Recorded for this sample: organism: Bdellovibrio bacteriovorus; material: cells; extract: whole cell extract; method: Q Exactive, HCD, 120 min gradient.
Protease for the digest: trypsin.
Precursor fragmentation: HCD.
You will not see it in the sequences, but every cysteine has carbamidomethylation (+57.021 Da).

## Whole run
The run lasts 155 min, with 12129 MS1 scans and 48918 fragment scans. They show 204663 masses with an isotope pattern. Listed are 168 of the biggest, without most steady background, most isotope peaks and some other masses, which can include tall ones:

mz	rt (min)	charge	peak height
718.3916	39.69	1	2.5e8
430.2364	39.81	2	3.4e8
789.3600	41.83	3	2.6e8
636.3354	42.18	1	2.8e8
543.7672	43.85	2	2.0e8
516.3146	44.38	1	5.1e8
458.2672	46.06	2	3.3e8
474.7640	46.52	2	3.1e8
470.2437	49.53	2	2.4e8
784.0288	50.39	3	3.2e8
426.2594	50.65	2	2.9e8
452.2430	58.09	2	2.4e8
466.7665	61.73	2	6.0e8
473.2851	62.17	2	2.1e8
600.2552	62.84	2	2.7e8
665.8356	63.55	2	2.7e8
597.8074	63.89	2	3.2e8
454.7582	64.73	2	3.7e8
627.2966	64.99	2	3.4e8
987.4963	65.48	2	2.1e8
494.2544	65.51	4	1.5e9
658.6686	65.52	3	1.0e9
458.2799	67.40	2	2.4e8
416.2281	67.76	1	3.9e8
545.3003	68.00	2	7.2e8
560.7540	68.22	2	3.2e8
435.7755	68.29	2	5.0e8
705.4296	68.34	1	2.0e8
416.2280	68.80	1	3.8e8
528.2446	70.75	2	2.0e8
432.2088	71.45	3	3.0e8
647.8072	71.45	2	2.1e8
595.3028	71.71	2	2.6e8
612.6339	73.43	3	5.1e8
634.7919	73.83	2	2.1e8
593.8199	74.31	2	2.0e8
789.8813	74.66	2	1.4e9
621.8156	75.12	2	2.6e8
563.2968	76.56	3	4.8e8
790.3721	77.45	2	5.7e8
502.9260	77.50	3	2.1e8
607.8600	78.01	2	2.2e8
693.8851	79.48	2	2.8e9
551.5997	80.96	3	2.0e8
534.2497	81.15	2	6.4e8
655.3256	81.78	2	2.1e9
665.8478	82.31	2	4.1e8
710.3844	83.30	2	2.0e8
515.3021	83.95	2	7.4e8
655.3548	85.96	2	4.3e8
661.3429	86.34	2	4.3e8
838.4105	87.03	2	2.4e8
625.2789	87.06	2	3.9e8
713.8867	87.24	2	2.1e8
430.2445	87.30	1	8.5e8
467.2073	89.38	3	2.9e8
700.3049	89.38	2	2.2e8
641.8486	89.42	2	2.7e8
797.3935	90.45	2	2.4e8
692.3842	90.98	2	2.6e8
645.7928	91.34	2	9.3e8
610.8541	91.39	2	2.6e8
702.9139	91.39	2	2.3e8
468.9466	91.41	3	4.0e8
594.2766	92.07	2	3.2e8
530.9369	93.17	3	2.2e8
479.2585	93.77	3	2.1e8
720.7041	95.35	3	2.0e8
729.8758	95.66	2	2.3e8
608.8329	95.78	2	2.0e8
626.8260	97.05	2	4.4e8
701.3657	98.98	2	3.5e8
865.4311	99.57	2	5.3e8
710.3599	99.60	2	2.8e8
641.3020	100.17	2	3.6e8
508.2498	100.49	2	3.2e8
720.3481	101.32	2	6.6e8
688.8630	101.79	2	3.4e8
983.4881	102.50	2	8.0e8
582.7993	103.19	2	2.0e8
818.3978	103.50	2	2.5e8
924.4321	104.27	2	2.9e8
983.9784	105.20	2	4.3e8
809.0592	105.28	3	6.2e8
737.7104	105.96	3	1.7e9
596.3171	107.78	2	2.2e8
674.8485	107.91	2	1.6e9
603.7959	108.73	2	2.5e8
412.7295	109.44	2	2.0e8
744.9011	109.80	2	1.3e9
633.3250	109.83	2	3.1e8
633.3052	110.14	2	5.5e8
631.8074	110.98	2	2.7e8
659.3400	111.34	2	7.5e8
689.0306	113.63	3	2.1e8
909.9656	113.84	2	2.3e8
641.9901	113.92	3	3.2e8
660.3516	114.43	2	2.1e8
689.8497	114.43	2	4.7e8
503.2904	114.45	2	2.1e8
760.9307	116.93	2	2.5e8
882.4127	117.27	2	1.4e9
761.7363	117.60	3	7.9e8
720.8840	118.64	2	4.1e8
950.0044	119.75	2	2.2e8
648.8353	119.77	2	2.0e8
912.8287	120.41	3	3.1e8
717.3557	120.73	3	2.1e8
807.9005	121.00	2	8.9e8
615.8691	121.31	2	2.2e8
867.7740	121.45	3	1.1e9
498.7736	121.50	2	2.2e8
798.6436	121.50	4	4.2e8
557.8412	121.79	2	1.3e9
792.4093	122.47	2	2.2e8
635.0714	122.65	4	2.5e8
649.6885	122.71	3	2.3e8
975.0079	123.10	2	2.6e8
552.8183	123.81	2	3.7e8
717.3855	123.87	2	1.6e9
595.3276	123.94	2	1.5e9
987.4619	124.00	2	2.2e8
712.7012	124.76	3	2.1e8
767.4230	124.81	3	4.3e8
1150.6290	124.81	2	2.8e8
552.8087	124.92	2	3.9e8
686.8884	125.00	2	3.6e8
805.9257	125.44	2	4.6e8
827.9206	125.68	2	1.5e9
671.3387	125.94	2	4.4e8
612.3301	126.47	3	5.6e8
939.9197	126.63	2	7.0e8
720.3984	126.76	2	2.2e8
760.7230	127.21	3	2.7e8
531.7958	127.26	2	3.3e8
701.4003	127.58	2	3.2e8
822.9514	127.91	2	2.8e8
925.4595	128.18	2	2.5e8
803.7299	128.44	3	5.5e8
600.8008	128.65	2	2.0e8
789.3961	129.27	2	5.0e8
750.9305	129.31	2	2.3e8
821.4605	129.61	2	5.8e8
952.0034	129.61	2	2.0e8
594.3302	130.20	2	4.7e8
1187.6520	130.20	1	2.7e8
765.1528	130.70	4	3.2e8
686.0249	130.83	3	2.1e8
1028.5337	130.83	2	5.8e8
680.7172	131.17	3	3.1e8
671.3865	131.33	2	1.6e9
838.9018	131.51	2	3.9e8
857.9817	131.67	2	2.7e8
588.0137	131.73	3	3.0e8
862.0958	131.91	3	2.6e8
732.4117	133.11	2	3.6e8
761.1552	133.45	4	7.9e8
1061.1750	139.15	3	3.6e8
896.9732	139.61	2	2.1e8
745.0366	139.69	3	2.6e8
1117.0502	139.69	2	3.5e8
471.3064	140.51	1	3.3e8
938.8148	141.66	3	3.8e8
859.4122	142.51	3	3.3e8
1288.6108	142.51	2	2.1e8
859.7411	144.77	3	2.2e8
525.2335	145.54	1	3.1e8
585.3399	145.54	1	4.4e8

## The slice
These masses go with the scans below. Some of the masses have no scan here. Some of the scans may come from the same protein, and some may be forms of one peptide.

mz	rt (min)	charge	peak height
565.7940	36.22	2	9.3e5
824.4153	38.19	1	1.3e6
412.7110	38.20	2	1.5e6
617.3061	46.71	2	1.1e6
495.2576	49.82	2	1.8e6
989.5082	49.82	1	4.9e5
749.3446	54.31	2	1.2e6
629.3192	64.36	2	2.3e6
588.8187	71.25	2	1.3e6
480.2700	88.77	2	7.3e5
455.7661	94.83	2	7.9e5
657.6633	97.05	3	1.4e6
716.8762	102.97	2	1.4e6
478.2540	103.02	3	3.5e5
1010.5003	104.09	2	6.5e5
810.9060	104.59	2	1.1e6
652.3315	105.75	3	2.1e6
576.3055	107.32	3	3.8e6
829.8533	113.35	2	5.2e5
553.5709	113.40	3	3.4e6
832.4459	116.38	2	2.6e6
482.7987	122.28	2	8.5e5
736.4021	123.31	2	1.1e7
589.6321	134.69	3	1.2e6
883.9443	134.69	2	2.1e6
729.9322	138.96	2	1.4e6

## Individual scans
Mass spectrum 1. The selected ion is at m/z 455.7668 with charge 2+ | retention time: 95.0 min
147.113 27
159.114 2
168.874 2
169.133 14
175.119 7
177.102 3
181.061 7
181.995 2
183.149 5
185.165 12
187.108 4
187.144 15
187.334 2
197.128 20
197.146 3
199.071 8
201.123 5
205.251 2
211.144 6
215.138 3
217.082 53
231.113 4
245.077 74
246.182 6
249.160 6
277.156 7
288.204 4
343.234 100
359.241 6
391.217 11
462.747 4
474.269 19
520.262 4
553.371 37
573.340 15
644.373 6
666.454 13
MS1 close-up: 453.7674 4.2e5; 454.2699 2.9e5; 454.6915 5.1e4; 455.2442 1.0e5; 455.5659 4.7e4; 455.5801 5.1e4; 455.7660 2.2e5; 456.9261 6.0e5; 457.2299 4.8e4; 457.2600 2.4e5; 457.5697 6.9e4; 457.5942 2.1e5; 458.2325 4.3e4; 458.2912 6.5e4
Proposed sequence: DELPIPVK, 0.99
Source protein: Capsular polysaccharide synthesis enzyme Cap8M (capM, Q6MMD7)
Identified fragments:
m/z 147.11: y1
m/z 246.18: y2
m/z 343.23: y3
m/z 553.37: y5
m/z 666.45: y6
m/z 245.08: b2
m/z 217.08: a2
m/z 169.13: PV-CO internal
m/z 183.15: LP-CO internal
m/z 197.13: PV internal
m/z 211.14: LP internal

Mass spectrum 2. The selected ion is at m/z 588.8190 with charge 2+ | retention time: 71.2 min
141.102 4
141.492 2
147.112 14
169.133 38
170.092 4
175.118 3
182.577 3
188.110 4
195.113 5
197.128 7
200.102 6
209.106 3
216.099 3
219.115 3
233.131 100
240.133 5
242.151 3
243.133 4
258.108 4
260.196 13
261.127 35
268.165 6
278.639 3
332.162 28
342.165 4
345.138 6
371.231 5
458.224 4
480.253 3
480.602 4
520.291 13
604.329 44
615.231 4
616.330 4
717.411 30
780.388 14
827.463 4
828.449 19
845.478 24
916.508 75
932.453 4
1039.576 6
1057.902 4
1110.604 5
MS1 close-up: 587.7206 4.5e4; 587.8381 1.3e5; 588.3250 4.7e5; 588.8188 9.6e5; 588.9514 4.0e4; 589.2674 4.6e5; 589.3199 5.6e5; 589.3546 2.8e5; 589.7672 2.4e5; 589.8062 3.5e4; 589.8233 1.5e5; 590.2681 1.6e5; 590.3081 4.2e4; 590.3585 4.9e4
Proposed sequence: M(ox)IAQISQELK, 0.99
Source protein: SigmaB regulation protein RsbU (rsbU, Q6MQB5)
Identified fragments:
m/z 147.11: y1
m/z 260.20: y2
m/z 604.33: y5
m/z 717.41: y6
m/z 845.48: y7
m/z 916.51: y8
m/z 261.13: b2
m/z 332.16: b3
m/z 371.23: y3-H2O
m/z 827.46: y7-H2O
m/z 828.45: y7-NH3
m/z 197.13: b2-CH4SO
m/z 268.17: b3-CH4SO
m/z 233.13: a2
m/z 200.10: AQ internal
m/z 216.10: SQ internal
m/z 242.15: QI internal
m/z 243.13: EL internal
m/z 258.11: QE internal
m/z 345.14: SQE internal
m/z 458.22: ISQE internal

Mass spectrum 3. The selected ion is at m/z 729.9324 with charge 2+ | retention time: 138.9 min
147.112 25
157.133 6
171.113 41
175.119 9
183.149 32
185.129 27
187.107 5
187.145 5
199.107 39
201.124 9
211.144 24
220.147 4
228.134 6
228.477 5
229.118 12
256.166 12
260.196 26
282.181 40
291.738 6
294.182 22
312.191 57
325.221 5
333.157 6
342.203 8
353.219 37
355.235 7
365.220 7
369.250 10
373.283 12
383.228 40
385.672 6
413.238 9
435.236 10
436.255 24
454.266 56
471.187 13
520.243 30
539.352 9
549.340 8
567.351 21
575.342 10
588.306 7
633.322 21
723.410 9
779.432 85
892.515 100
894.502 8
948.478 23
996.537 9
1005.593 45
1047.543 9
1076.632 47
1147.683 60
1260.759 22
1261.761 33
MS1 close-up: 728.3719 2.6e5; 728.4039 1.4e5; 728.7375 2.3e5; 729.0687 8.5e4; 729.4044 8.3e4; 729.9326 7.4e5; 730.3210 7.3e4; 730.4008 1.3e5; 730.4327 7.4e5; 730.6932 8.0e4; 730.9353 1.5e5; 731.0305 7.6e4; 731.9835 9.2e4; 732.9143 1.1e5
Proposed sequence: TPLAAIIGFSDLLK, 0.99
Source protein: histidine kinase (Bd0584, Q6MQ95)
Identified fragments:
m/z 147.11: y1
m/z 260.20: y2
m/z 373.28: y3
m/z 575.34: y5
m/z 779.43: y7
m/z 892.52: y8
m/z 1005.59: y9
m/z 1076.63: y10
m/z 1147.68: y11
m/z 1260.76: y12
m/z 199.11: b2
m/z 312.19: b3
m/z 383.23: b4
m/z 454.27: b5
m/z 567.35: b6
m/z 294.18: b3-H2O
m/z 365.22: b4-H2O
m/z 436.26: b5-H2O
m/z 549.34: b6-H2O
m/z 171.11: a2
m/z 355.24: a4
m/z 539.35: a6
m/z 157.13: LA-CO internal
m/z 183.15: PL-CO internal
m/z 185.13: LA internal
m/z 211.14: PL internal
m/z 256.17: LAA internal
m/z 282.18: PLA internal
m/z 353.22: PLAA internal
m/z 369.25: LAAI internal
m/z 1261.76: y12 isotope
Apparently also in the isolation window: DLLAVAEELAPYR/2 at m/z 730.39, with y1 175.12, b2 229.12, b3 342.20, b4 413.24, y3 435.24, y8 948.48, y9 1047.54

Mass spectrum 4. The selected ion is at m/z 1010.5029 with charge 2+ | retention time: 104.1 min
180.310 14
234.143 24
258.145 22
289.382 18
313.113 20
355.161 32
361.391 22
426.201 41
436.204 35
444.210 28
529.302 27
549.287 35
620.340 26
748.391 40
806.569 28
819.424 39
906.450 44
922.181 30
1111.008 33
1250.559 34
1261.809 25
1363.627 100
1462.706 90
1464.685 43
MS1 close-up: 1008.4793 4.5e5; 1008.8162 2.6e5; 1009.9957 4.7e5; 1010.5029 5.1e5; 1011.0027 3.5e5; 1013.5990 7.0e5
Proposed sequence: IADGSIVNDDISAGAAISDSK selected as M+1, 0.90
Source protein: Cell wall surface anchor family protein (Bd2133, Q6ML84)
Identified fragments:
m/z 234.14: y2
m/z 436.20: y4
m/z 549.29: y5
m/z 748.39: y8
m/z 819.42: y9
m/z 906.45: y10
m/z 1363.63: y14
m/z 1462.71: y15
m/z 444.21: b5
m/z 426.20: b5-H2O
m/z 258.15: GSI internal

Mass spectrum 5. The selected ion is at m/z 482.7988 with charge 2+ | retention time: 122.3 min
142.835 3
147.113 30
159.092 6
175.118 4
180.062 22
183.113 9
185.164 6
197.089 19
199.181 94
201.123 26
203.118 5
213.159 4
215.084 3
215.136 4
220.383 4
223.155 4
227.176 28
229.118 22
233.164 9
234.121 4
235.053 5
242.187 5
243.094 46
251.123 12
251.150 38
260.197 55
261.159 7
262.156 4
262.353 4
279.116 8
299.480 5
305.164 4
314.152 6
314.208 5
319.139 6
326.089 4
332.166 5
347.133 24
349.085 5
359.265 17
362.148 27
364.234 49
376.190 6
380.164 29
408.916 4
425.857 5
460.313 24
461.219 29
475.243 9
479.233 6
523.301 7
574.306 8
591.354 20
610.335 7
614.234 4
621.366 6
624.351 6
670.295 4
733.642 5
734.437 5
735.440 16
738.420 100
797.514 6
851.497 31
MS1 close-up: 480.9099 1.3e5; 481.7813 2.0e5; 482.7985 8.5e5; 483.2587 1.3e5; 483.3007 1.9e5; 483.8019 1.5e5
Proposed sequence: ILFMTVLK, 0.99
Source protein: Capsular polysaccharide synthesis enzyme Cap8M (capM, Q6MMD7)
Identified fragments:
m/z 147.11: y1
m/z 260.20: y2
m/z 359.27: y3
m/z 460.31: y4
m/z 591.35: y5
m/z 738.42: y6
m/z 851.50: y7
m/z 227.18: b2
m/z 242.19: y2-H2O
m/z 199.18: a2
m/z 183.11: TV-H2O internal
m/z 185.16: VL-CO internal
m/z 201.12: TV internal
m/z 213.16: VL internal
m/z 233.16: LF-CO internal
m/z 251.12: FM-CO internal
m/z 261.16: LF internal
m/z 279.12: FM internal
m/z 314.15: MTV-H2O internal
m/z 314.21: TVL internal
m/z 332.17: MTV internal
m/z 380.16: FMT internal
m/z 479.23: FMTV internal

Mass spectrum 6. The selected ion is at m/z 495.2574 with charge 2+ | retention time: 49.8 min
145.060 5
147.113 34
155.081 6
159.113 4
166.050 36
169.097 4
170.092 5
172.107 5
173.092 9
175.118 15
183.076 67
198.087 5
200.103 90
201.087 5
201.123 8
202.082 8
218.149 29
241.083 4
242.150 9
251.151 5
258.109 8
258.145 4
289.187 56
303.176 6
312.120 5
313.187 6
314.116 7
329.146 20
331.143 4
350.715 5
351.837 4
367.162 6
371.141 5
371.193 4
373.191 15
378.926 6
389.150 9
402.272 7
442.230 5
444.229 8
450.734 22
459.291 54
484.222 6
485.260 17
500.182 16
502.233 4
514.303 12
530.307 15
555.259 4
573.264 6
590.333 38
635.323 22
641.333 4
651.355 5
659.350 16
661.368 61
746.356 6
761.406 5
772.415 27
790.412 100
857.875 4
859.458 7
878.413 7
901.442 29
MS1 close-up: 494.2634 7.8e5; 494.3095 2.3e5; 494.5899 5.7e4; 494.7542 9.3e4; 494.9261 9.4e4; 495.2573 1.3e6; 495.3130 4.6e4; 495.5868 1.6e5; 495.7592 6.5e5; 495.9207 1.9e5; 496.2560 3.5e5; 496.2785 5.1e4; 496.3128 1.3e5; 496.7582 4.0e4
Proposed sequence: AQEAMGIAAK, 0.99
Source protein: Ribosomal RNA small subunit methyltransferase A (rsmA, Q6MQ47)
Identified fragments:
m/z 147.11: y1
m/z 218.15: y2
m/z 289.19: y3
m/z 402.27: y4
m/z 459.29: y5
m/z 590.33: y6
m/z 661.37: y7
m/z 790.41: y8
m/z 200.10: b2
m/z 329.15: b3
m/z 201.12: y2-NH3
m/z 901.44: y9-NH3
m/z 450.73: y9-H2O++
m/z 183.08: b2-NH3
m/z 312.12: b3-NH3
m/z 172.11: a2
m/z 173.09: EA-CO internal
m/z 201.09: EA internal
m/z 242.15: GIA internal
m/z 258.11: QE internal
m/z 313.19: GIAA internal
m/z 373.19: AMGI internal
m/z 389.15: EAMG internal

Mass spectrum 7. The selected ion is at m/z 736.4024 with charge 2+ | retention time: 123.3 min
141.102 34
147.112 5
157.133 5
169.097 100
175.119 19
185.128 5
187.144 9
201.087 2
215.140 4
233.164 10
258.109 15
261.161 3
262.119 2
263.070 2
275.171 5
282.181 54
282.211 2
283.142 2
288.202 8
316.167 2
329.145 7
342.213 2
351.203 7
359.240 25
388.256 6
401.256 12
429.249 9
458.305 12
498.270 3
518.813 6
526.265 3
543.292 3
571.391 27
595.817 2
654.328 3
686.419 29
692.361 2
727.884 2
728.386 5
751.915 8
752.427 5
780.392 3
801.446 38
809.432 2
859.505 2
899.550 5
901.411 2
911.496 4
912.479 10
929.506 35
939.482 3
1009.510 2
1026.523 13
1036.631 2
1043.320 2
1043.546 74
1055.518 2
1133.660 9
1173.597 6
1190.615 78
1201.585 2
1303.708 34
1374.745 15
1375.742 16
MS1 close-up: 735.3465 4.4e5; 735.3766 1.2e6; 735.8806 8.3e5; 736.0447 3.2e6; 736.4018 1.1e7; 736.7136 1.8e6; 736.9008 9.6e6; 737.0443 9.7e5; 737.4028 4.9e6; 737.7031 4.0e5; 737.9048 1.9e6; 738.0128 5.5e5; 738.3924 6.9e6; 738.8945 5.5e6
Proposed sequence: PALFNQDDLVALR, 0.99
Source protein: Capsular polysaccharide synthesis enzyme Cap8M (capM, Q6MMD7)
Identified fragments:
m/z 175.12: y1
m/z 288.20: y2
m/z 359.24: y3
m/z 458.31: y4
m/z 571.39: y5
m/z 686.42: y6
m/z 801.45: y7
m/z 929.51: y8
m/z 1043.55: y9
m/z 1190.62: y10
m/z 595.82: y10++
m/z 1303.71: y11
m/z 1374.75: y12
m/z 169.10: b2
m/z 282.18: b3
m/z 429.25: b4
m/z 543.29: b5
m/z 901.41: b8
m/z 342.21: y3-NH3
m/z 911.50: y8-H2O
m/z 912.48: y8-NH3
m/z 1026.52: y9-NH3
m/z 1173.60: y10-NH3
m/z 526.27: b5-NH3
m/z 654.33: b6-NH3
m/z 141.10: a2
m/z 401.26: a4
m/z 727.88: parent-NH3++
m/z 157.13: AL-CO internal
m/z 185.13: AL internal
m/z 233.16: LF-CO internal
m/z 261.16: LF internal
m/z 262.12: FN internal
m/z 1375.74: y12 isotope

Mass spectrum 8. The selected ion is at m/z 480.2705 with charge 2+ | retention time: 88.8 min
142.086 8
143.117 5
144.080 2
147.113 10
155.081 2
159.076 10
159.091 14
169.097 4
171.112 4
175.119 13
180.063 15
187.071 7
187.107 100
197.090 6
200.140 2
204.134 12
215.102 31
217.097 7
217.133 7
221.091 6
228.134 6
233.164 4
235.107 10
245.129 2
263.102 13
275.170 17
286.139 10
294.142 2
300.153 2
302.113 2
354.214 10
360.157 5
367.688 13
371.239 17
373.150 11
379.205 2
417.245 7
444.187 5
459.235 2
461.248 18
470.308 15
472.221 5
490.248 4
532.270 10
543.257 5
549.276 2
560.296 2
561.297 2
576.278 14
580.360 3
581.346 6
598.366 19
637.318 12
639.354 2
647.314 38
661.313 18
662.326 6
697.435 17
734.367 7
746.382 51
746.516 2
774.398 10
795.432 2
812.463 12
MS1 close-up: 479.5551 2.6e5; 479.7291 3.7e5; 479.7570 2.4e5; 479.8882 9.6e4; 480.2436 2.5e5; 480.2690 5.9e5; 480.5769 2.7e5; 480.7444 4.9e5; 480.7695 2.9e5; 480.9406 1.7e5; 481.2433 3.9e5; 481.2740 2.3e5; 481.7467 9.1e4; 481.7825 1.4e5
Proposed sequence: FDVQVPVR, 0.99
Source protein: histidine kinase (Bd0584, Q6MQ95)
Identified fragments:
m/z 175.12: y1
m/z 371.24: y3
m/z 470.31: y4
m/z 598.37: y5
m/z 697.44: y6
m/z 812.46: y7
m/z 263.10: b2
m/z 354.21: y3-NH3
m/z 795.43: y7-NH3
m/z 472.22: b4-H2O
m/z 235.11: a2
Apparently also in the isolation window: DVVADWAGK/2 at m/z 480.74, with y1 147.11, y2 204.13, b2 215.10, y3 275.17, y4 461.25, y5 576.28, y6 647.31, y7 746.38

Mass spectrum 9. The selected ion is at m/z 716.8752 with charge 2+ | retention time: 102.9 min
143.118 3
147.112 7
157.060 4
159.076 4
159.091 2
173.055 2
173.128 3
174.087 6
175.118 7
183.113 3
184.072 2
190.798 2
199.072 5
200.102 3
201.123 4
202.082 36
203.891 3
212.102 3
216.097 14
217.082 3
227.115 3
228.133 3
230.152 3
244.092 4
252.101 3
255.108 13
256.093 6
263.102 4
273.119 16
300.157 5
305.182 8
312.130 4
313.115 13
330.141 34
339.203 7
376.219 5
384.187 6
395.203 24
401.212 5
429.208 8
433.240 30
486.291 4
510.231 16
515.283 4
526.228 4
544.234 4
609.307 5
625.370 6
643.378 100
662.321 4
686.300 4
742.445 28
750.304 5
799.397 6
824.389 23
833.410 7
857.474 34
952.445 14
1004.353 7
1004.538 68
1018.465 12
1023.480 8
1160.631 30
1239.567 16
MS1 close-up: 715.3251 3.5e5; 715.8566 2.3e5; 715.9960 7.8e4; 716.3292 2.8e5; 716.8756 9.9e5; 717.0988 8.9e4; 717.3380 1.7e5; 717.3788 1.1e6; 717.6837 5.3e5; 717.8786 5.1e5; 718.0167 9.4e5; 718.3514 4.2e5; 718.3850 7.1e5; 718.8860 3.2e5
Proposed sequence: NSAGVFDVPIGAGTK, 0.99
Source protein: Cell wall surface anchor family protein (Bd2133, Q6ML84)
Identified fragments:
m/z 147.11: y1
m/z 305.18: y3
m/z 376.22: y4
m/z 433.24: y5
m/z 643.38: y7
m/z 742.45: y8
m/z 857.47: y9
m/z 1004.54: y10
m/z 1160.63: y12
m/z 202.08: b2
m/z 273.12: b3
m/z 330.14: b4
m/z 429.21: b5
m/z 230.15: y2-H2O
m/z 625.37: y7-H2O
m/z 184.07: b2-H2O
m/z 255.11: b3-H2O
m/z 256.09: b3-NH3
m/z 312.13: b4-H2O
m/z 313.12: b4-NH3
m/z 174.09: a2
m/z 401.21: a5
m/z 159.08: SA internal
m/z 216.10: SAG internal
m/z 228.13: AGV internal
m/z 263.10: FD internal
m/z 339.20: PIGA internal

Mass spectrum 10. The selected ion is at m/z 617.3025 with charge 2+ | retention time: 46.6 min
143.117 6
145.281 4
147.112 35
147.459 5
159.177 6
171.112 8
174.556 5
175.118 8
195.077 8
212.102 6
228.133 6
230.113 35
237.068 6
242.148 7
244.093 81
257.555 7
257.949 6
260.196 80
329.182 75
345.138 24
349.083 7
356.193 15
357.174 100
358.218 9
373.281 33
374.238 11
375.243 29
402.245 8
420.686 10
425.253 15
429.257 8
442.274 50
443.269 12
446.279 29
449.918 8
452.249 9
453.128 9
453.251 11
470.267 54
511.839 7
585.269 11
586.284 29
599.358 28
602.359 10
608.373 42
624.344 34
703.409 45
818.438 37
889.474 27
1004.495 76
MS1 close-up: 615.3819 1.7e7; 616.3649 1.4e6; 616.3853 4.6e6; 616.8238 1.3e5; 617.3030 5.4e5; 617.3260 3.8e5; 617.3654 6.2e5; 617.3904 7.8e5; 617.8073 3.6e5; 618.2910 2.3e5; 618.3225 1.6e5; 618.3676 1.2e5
Proposed sequence: TQDADTTVQVR, 0.90
Source protein: Cell wall surface anchor family protein (Bd2133, Q6ML84)
Identified fragments:
m/z 175.12: y1
m/z 402.25: y3
m/z 602.36: y5
m/z 703.41: y6
m/z 818.44: y7
m/z 889.47: y8
m/z 1004.50: y9
m/z 230.11: b2
m/z 345.14: b3
m/z 212.10: b2-H2O
m/z 329.18: TVQ internal

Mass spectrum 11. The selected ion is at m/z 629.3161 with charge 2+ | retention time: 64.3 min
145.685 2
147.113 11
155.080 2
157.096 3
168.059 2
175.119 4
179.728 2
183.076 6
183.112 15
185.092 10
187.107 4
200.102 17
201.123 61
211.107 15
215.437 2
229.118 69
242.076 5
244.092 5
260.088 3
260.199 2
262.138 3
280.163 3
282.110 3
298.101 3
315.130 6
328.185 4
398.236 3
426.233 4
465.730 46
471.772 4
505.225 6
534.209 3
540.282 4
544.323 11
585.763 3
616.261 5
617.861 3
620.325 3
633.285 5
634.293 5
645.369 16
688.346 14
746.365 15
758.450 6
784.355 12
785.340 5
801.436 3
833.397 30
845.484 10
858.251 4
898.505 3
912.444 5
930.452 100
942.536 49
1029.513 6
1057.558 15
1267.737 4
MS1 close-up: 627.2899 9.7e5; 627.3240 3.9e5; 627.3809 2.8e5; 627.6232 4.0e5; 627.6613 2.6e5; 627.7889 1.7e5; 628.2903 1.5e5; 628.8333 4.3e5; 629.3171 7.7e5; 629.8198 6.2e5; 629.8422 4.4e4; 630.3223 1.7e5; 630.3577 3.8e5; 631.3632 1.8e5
Proposed sequence: EVVPSIQNEDK, 0.90
Source protein: SigmaB regulation protein RsbU (rsbU, Q6MQB5)
Identified fragments:
m/z 147.11: y1
m/z 262.14: y2
m/z 505.23: y4
m/z 633.29: y5
m/z 746.37: y6
m/z 833.40: y7
m/z 930.45: y8
m/z 465.73: y8++
m/z 1029.51: y9
m/z 229.12: b2
m/z 328.19: b3
m/z 616.26: y5-NH3
m/z 912.44: y8-H2O
m/z 211.11: b2-H2O
m/z 201.12: a2
m/z 157.10: PS-CO internal
m/z 185.09: PS internal
m/z 244.09: NE internal
m/z 426.23: PSIQ internal

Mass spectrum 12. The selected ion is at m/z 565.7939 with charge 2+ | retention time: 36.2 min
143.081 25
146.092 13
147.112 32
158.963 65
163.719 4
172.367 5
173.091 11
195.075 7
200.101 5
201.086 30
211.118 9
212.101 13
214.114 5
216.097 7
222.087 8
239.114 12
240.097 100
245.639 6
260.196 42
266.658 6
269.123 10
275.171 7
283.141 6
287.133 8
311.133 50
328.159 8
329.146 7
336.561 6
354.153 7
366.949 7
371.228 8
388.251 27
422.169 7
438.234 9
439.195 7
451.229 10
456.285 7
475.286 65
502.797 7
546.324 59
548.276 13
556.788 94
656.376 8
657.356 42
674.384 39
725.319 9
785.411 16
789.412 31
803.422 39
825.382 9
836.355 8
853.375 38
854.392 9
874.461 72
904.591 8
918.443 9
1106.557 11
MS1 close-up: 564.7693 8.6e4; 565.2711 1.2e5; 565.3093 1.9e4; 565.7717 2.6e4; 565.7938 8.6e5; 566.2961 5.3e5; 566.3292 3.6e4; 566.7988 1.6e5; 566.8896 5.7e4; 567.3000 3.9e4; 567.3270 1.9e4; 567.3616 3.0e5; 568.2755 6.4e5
Proposed sequence: QQAEQASQLK, 0.99
Source protein: histidine kinase (Bd0584, Q6MQ95)
Identified fragments:
m/z 147.11: y1
m/z 260.20: y2
m/z 388.25: y3
m/z 475.29: y4
m/z 546.32: y5
m/z 674.38: y6
m/z 803.42: y7
m/z 874.46: y8
m/z 328.16: b3
m/z 371.23: y3-NH3
m/z 656.38: y6-H2O
m/z 657.36: y6-NH3
m/z 785.41: y7-H2O
m/z 239.11: b2-H2O
m/z 240.10: b2-NH3
m/z 311.13: b3-NH3
m/z 439.20: b4-H2O
m/z 725.32: b7-H2O
m/z 853.38: b8-H2O
m/z 556.79: parent-H2O++
m/z 173.09: AE-CO internal
m/z 200.10: QA internal
m/z 201.09: AE internal
m/z 216.10: SQ internal
m/z 269.12: QAS-H2O internal
m/z 287.13: QAS internal
m/z 329.15: QAE internal

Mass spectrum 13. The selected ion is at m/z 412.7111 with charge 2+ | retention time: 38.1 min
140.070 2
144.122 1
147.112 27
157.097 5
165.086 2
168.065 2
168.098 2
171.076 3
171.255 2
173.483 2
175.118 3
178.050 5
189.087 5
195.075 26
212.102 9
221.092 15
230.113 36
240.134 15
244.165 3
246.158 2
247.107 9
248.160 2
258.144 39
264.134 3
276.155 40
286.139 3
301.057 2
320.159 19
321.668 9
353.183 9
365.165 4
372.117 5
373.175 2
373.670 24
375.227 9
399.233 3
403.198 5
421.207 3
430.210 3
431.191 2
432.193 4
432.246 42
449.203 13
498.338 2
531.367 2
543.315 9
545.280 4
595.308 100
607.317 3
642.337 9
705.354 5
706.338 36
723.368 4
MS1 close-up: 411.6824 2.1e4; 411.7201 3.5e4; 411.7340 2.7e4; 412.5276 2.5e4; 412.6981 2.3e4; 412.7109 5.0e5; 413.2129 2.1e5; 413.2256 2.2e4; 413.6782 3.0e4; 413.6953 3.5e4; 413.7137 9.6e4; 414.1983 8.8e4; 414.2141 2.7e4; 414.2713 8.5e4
Proposed sequence: TQYGVEK, 0.99
Source protein: Capsular polysaccharide synthesis enzyme Cap8M (capM, Q6MMD7)
Identified fragments:
m/z 147.11: y1
m/z 276.16: y2
m/z 375.23: y3
m/z 432.25: y4
m/z 595.31: y5
m/z 723.37: y6
m/z 230.11: b2
m/z 258.14: y2-H2O
m/z 705.35: y6-H2O
m/z 706.34: y6-NH3
m/z 353.18: y6-H2O++
m/z 212.10: b2-H2O
m/z 432.19: b4-H2O
m/z 157.10: GV internal
m/z 221.09: YG internal
m/z 286.14: GVE internal
m/z 320.16: YGV internal
m/z 449.20: YGVE internal

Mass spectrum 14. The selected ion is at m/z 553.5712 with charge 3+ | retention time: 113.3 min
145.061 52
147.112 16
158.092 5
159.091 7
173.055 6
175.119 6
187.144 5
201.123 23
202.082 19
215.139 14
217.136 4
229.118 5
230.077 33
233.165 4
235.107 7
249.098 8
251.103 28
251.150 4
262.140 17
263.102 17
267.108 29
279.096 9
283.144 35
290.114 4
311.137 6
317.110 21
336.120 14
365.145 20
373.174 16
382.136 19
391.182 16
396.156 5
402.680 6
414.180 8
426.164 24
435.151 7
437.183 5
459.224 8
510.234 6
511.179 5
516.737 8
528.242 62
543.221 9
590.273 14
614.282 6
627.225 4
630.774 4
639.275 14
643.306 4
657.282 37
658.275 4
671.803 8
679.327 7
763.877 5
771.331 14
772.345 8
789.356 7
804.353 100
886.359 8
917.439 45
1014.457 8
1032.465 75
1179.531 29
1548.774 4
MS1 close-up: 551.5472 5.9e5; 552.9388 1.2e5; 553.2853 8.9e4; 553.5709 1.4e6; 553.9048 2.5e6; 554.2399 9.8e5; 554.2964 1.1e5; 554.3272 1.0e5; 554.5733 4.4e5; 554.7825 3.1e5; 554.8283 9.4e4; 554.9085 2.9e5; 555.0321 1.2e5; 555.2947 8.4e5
Proposed sequence: SGGDYFDIFEHEDK, 0.99
Source protein: SigmaB regulation protein RsbU (rsbU, Q6MQB5)
Identified fragments:
m/z 147.11: y1
m/z 262.14: y2
m/z 391.18: y3
m/z 528.24: y4
m/z 657.28: y5
m/z 804.35: y6
m/z 402.68: y6++
m/z 917.44: y7
m/z 459.22: y7++
m/z 1032.47: y8
m/z 516.74: y8++
m/z 1179.53: y9
m/z 590.27: y9++
m/z 671.80: y10++
m/z 145.06: b2
m/z 202.08: b3
m/z 317.11: b4
m/z 373.17: y3-H2O
m/z 510.23: y4-H2O
m/z 639.28: y5-H2O
m/z 1014.46: y8-H2O
m/z 173.06: GD internal
m/z 201.12: DI-CO internal
m/z 229.12: DI internal
m/z 230.08: GGD internal
m/z 235.11: FD-CO internal
m/z 249.10: EH-H2O internal
m/z 251.10: DY-CO internal
m/z 263.10: FD internal
m/z 267.11: EH internal
m/z 279.10: DY internal
m/z 283.14: YF-CO internal
m/z 311.14: YF internal
m/z 336.12: GDY internal
m/z 382.14: HED internal
m/z 414.18: FEH internal
m/z 426.16: DYF internal
m/z 511.18: EHED internal
m/z 543.22: FEHE internal

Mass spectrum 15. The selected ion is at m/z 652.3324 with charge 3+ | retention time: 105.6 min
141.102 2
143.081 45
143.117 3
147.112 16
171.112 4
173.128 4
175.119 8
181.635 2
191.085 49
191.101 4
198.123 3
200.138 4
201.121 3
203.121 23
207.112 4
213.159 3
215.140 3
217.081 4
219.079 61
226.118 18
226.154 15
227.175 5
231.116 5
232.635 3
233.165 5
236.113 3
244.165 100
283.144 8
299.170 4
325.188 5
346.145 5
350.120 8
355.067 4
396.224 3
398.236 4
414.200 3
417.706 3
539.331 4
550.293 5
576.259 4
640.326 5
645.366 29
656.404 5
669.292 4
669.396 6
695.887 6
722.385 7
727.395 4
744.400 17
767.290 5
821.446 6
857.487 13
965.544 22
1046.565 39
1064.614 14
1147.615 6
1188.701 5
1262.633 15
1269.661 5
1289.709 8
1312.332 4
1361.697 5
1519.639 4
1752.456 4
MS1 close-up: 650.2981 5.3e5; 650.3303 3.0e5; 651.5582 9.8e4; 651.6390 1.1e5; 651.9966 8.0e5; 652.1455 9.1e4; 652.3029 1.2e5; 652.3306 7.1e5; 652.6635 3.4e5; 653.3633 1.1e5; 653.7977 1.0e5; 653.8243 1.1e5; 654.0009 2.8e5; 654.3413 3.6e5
Proposed sequence: SMMVDTPQVATHLLADPK selected as M+1, 0.99
Source protein: Capsular polysaccharide synthesis enzyme Cap8M (capM, Q6MMD7)
Identified fragments:
m/z 147.11: y1
m/z 244.17: y2
m/z 656.40: y6
m/z 965.54: y9
m/z 1064.61: y10
m/z 1289.71: y12
m/z 645.37: y12++
m/z 695.89: y13++
m/z 219.08: b2
m/z 350.12: b3
m/z 226.15: y2-H2O
m/z 744.40: y14-H2O++
m/z 191.09: a2
m/z 143.12: VA-CO internal
m/z 171.11: VA internal
m/z 198.12: PQ-CO internal
m/z 203.12: MV-CO internal
m/z 217.08: DT internal
m/z 226.12: PQ internal
m/z 227.18: LL internal
m/z 231.12: MV internal
m/z 299.17: QVA internal
m/z 325.19: PQV internal
m/z 346.15: MVD internal
m/z 396.22: PQVA internal

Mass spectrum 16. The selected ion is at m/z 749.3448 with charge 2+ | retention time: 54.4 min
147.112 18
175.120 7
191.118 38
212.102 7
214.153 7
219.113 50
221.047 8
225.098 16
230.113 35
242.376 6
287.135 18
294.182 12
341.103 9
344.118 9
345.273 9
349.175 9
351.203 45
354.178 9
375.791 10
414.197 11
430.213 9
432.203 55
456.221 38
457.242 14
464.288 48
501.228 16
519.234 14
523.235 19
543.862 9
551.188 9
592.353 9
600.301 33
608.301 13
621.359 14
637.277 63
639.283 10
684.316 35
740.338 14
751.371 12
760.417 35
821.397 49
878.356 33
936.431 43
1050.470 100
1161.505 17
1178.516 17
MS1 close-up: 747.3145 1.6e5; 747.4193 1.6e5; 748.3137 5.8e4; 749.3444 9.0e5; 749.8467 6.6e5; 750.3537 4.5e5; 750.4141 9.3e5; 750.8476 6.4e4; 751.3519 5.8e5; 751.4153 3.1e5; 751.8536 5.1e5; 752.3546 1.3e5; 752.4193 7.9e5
Proposed sequence: FATQNDALNSSSDK, 0.99
Source protein: Cell wall surface anchor family protein (Bd2133, Q6ML84)
Identified fragments:
m/z 147.11: y1
m/z 349.18: y3
m/z 523.24: y5
m/z 637.28: y6
m/z 821.40: y8
m/z 936.43: y9
m/z 1050.47: y10
m/z 1178.52: y11
m/z 219.11: b2
m/z 1161.51: y11-NH3
m/z 430.21: b4-H2O
m/z 191.12: a2
m/z 740.34: parent-H2O++
m/z 212.10: TQ-H2O internal
m/z 230.11: TQ internal
m/z 414.20: NDAL internal

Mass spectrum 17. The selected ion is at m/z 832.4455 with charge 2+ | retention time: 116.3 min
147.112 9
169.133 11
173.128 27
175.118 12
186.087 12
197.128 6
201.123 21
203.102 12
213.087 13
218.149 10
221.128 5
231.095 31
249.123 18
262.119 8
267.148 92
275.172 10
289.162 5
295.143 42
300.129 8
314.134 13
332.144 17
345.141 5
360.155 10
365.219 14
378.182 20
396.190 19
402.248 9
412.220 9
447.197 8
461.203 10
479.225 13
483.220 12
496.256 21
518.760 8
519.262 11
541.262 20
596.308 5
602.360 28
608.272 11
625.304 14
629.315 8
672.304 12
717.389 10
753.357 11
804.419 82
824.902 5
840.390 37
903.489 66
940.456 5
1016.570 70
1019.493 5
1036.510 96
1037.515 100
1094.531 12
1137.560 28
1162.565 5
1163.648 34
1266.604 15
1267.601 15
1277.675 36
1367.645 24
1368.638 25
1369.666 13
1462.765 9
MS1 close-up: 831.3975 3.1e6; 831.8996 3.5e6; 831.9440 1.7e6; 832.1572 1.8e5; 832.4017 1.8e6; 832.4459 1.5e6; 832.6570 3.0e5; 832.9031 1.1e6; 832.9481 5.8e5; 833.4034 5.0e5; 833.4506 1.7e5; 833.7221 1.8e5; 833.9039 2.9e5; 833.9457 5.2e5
Proposed sequence: SLGQNFLVSDTVINR selected as M+1, 0.99
Source protein: Ribosomal RNA small subunit methyltransferase A (rsmA, Q6MQ47)
Identified fragments:
m/z 175.12: y1
m/z 289.16: y2
m/z 402.25: y3
m/z 602.36: y5
m/z 717.39: y6
m/z 804.42: y7
m/z 903.49: y8
m/z 1016.57: y9
m/z 1163.65: y10
m/z 1277.68: y11
m/z 1462.77: y13
m/z 201.12: b2
m/z 1162.57: b11
m/z 483.22: b5-NH3
m/z 173.13: a2
m/z 300.13: GQN internal
m/z 447.20: GQNF internal

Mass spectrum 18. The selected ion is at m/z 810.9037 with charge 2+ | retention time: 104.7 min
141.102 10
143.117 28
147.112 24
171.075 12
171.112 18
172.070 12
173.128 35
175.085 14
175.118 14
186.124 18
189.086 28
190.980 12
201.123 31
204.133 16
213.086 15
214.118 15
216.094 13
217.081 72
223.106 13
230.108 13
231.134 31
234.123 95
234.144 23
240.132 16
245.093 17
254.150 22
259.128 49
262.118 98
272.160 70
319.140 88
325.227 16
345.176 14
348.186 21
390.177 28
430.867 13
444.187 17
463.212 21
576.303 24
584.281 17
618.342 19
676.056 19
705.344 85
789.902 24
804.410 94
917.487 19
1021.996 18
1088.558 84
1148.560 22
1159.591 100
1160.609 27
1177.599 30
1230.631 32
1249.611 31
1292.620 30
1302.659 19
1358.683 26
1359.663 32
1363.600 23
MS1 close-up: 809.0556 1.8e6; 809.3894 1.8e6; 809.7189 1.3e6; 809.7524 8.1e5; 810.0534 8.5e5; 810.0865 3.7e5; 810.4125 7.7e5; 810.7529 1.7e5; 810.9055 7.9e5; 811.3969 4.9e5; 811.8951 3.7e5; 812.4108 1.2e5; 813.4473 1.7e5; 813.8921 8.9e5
Proposed sequence: NFGAAAGNLVELDGSGK selected as M+1, 0.99
Source protein: Cell wall surface anchor family protein (Bd2133, Q6ML84)
Identified fragments:
m/z 147.11: y1
m/z 204.13: y2
m/z 348.19: y4
m/z 463.21: y5
m/z 576.30: y6
m/z 705.34: y7
m/z 804.41: y8
m/z 917.49: y9
m/z 1088.56: y11
m/z 1159.59: y12
m/z 1230.63: y13
m/z 1358.68: y15
m/z 262.12: b2
m/z 319.14: b3
m/z 390.18: b4
m/z 186.12: y2-H2O
m/z 245.09: b2-NH3
m/z 444.19: b5-NH3
m/z 234.12: a2
m/z 172.07: GN internal
m/z 214.12: AAA internal

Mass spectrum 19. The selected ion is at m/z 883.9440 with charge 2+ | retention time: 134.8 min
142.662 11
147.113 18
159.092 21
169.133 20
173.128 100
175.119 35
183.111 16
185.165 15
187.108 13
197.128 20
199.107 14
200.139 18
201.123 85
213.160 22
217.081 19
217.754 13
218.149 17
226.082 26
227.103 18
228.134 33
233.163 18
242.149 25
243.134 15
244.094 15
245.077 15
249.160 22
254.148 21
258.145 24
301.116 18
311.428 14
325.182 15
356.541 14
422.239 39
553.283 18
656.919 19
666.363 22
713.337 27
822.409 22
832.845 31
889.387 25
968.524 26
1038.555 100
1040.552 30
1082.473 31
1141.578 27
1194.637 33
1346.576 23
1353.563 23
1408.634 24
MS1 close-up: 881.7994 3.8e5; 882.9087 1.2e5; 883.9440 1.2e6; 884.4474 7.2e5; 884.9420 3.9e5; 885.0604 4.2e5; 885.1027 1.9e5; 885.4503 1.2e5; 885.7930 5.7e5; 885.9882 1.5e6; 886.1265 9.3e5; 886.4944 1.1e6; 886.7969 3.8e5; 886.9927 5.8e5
Proposed sequence: SLENEGVAAMVLMFQK, 0.90
Source protein: Ribosomal RNA small subunit methyltransferase A (rsmA, Q6MQ47)
Identified fragments:
m/z 147.11: y1
m/z 422.24: y3
m/z 553.28: y4
m/z 666.36: y5
m/z 1038.56: y9
m/z 1194.64: y11
m/z 201.12: b2
m/z 258.15: y2-NH3
m/z 183.11: b2-H2O
m/z 173.13: a2
m/z 228.13: GVA internal
m/z 242.15: VAA internal
m/z 301.12: NEG internal

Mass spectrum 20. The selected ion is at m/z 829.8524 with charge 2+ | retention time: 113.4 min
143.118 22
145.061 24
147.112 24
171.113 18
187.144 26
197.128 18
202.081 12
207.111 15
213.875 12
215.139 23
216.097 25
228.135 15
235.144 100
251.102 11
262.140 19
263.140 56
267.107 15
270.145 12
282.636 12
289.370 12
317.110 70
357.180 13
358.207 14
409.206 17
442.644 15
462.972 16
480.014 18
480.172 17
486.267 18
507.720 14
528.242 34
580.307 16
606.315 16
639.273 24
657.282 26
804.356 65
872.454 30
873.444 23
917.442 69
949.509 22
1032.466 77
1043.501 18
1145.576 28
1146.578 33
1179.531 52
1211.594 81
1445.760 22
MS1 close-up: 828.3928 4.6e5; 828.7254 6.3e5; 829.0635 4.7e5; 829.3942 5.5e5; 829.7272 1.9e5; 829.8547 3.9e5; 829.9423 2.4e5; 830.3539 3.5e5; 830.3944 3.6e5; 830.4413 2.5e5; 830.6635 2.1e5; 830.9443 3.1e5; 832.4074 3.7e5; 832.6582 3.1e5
Same neutral mass as scan 14, at another charge and at about the same time. Recurring here: that scan's y1, y2, y4, y5, y6, y7, y8 and y9.
Proposed sequence: SGGDYFDIFEHEDK, 0.99
Source protein: SigmaB regulation protein RsbU (rsbU, Q6MQB5)
Identified fragments:
m/z 147.11: y1
m/z 262.14: y2
m/z 528.24: y4
m/z 657.28: y5
m/z 804.36: y6
m/z 917.44: y7
m/z 1032.47: y8
m/z 1179.53: y9
m/z 145.06: b2
m/z 202.08: b3
m/z 317.11: b4
m/z 480.17: b5
m/z 639.27: y5-H2O

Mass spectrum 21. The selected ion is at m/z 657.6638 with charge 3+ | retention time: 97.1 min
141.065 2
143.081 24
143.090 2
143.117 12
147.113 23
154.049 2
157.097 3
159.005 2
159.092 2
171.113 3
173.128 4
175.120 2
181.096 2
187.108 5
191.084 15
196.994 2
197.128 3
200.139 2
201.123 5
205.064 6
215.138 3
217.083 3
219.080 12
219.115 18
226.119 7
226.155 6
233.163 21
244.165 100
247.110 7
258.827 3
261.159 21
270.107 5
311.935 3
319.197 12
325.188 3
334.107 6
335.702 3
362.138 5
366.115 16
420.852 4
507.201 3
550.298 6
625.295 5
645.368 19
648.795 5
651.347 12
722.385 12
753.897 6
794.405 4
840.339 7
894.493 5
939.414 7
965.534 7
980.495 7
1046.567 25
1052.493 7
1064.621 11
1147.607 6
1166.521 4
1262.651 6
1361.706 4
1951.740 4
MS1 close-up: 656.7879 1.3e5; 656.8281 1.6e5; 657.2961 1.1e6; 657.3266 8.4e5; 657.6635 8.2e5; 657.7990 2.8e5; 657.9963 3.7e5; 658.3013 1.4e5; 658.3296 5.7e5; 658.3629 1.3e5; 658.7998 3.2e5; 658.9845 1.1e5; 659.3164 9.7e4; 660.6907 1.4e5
Proposed sequence: SMM(ox)VDTPQVATHLLADPK selected as M+1, 0.90
Source protein: Capsular polysaccharide synthesis enzyme Cap8M (capM, Q6MMD7)
Identified fragments:
m/z 147.11: y1
m/z 244.17: y2
m/z 894.49: y8
m/z 965.53: y9
m/z 1064.62: y10
m/z 645.37: y12++
m/z 219.08: b2
m/z 366.12: b3
m/z 226.16: y2-H2O
m/z 648.80: b12-H2O++
m/z 191.08: a2
m/z 325.19: PQV internal
m/z 362.14: M(ox)VD internal

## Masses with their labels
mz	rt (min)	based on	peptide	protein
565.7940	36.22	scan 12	QQAEQASQLK	histidine kinase (Q6MQ95)
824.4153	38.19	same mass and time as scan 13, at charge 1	TQYGVEK	capM
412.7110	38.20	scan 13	TQYGVEK	capM
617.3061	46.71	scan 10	TQDADTTVQVR	Cell wall surface anchor family protein (Q6ML84)
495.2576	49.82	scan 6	AQEAMGIAAK	rsmA
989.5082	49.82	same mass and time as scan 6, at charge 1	AQEAMGIAAK	rsmA
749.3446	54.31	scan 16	FATQNDALNSSSDK	Cell wall surface anchor family protein (Q6ML84)
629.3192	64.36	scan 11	EVVPSIQNEDK	rsbU
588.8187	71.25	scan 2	M(ox)IAQISQELK	rsbU
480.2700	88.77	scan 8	FDVQVPVR	histidine kinase (Q6MQ95)
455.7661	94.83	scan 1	DELPIPVK	capM
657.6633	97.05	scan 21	SMM(ox)VDTPQVATHLLADPK selected as M+1	capM
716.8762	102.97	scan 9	NSAGVFDVPIGAGTK	Cell wall surface anchor family protein (Q6ML84)
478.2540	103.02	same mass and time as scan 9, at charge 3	NSAGVFDVPIGAGTK	Cell wall surface anchor family protein (Q6ML84)
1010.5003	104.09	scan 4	IADGSIVNDDISAGAAISDSK selected as M+1	Cell wall surface anchor family protein (Q6ML84)
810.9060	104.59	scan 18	NFGAAAGNLVELDGSGK selected as M+1	Cell wall surface anchor family protein (Q6ML84)
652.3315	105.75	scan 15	SMMVDTPQVATHLLADPK selected as M+1	capM
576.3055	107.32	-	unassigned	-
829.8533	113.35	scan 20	SGGDYFDIFEHEDK	rsbU
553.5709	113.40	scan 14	SGGDYFDIFEHEDK	rsbU
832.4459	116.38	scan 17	SLGQNFLVSDTVINR selected as M+1	rsmA
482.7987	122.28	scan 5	ILFMTVLK	capM
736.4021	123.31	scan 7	PALFNQDDLVALR	capM
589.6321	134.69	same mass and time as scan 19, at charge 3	SLENEGVAAMVLMFQK	rsmA
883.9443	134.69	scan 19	SLENEGVAAMVLMFQK	rsmA
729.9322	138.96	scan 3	TPLAAIIGFSDLLK	histidine kinase (Q6MQ95)

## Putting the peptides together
- Scans 1, 5, 7, 13, 15 and 21: 5 peptides of Capsular polysaccharide synthesis enzyme Cap8M (capM, Q6MMD7). These scans cover residues 58-75, 111-130, 145-152 and 171-178 of its 187 residues.
- Scans 2, 11, 14 and 20: 3 peptides of SigmaB regulation protein RsbU (rsbU, Q6MQB5). These scans cover residues 43-52, 84-97 and 145-155 of its 297 residues.
- Scans 3, 8 and 12: 3 peptides of histidine kinase (Bd0584, Q6MQ95). These scans cover residues 255-262, 289-298 and 311-324 of its 666 residues.
- Scans 4, 9, 10, 16 and 18: 5 peptides of Cell wall surface anchor family protein (Bd2133, Q6ML84). These scans cover residues 74-88, 313-333, 585-601, 701-711 and 849-862 of its 1031 residues.
- Scans 6, 17 and 19: 3 peptides of Ribosomal RNA small subunit methyltransferase A (rsmA, Q6MQ47). These scans cover residues 11-20, 22-36 and 128-143 of its 274 residues.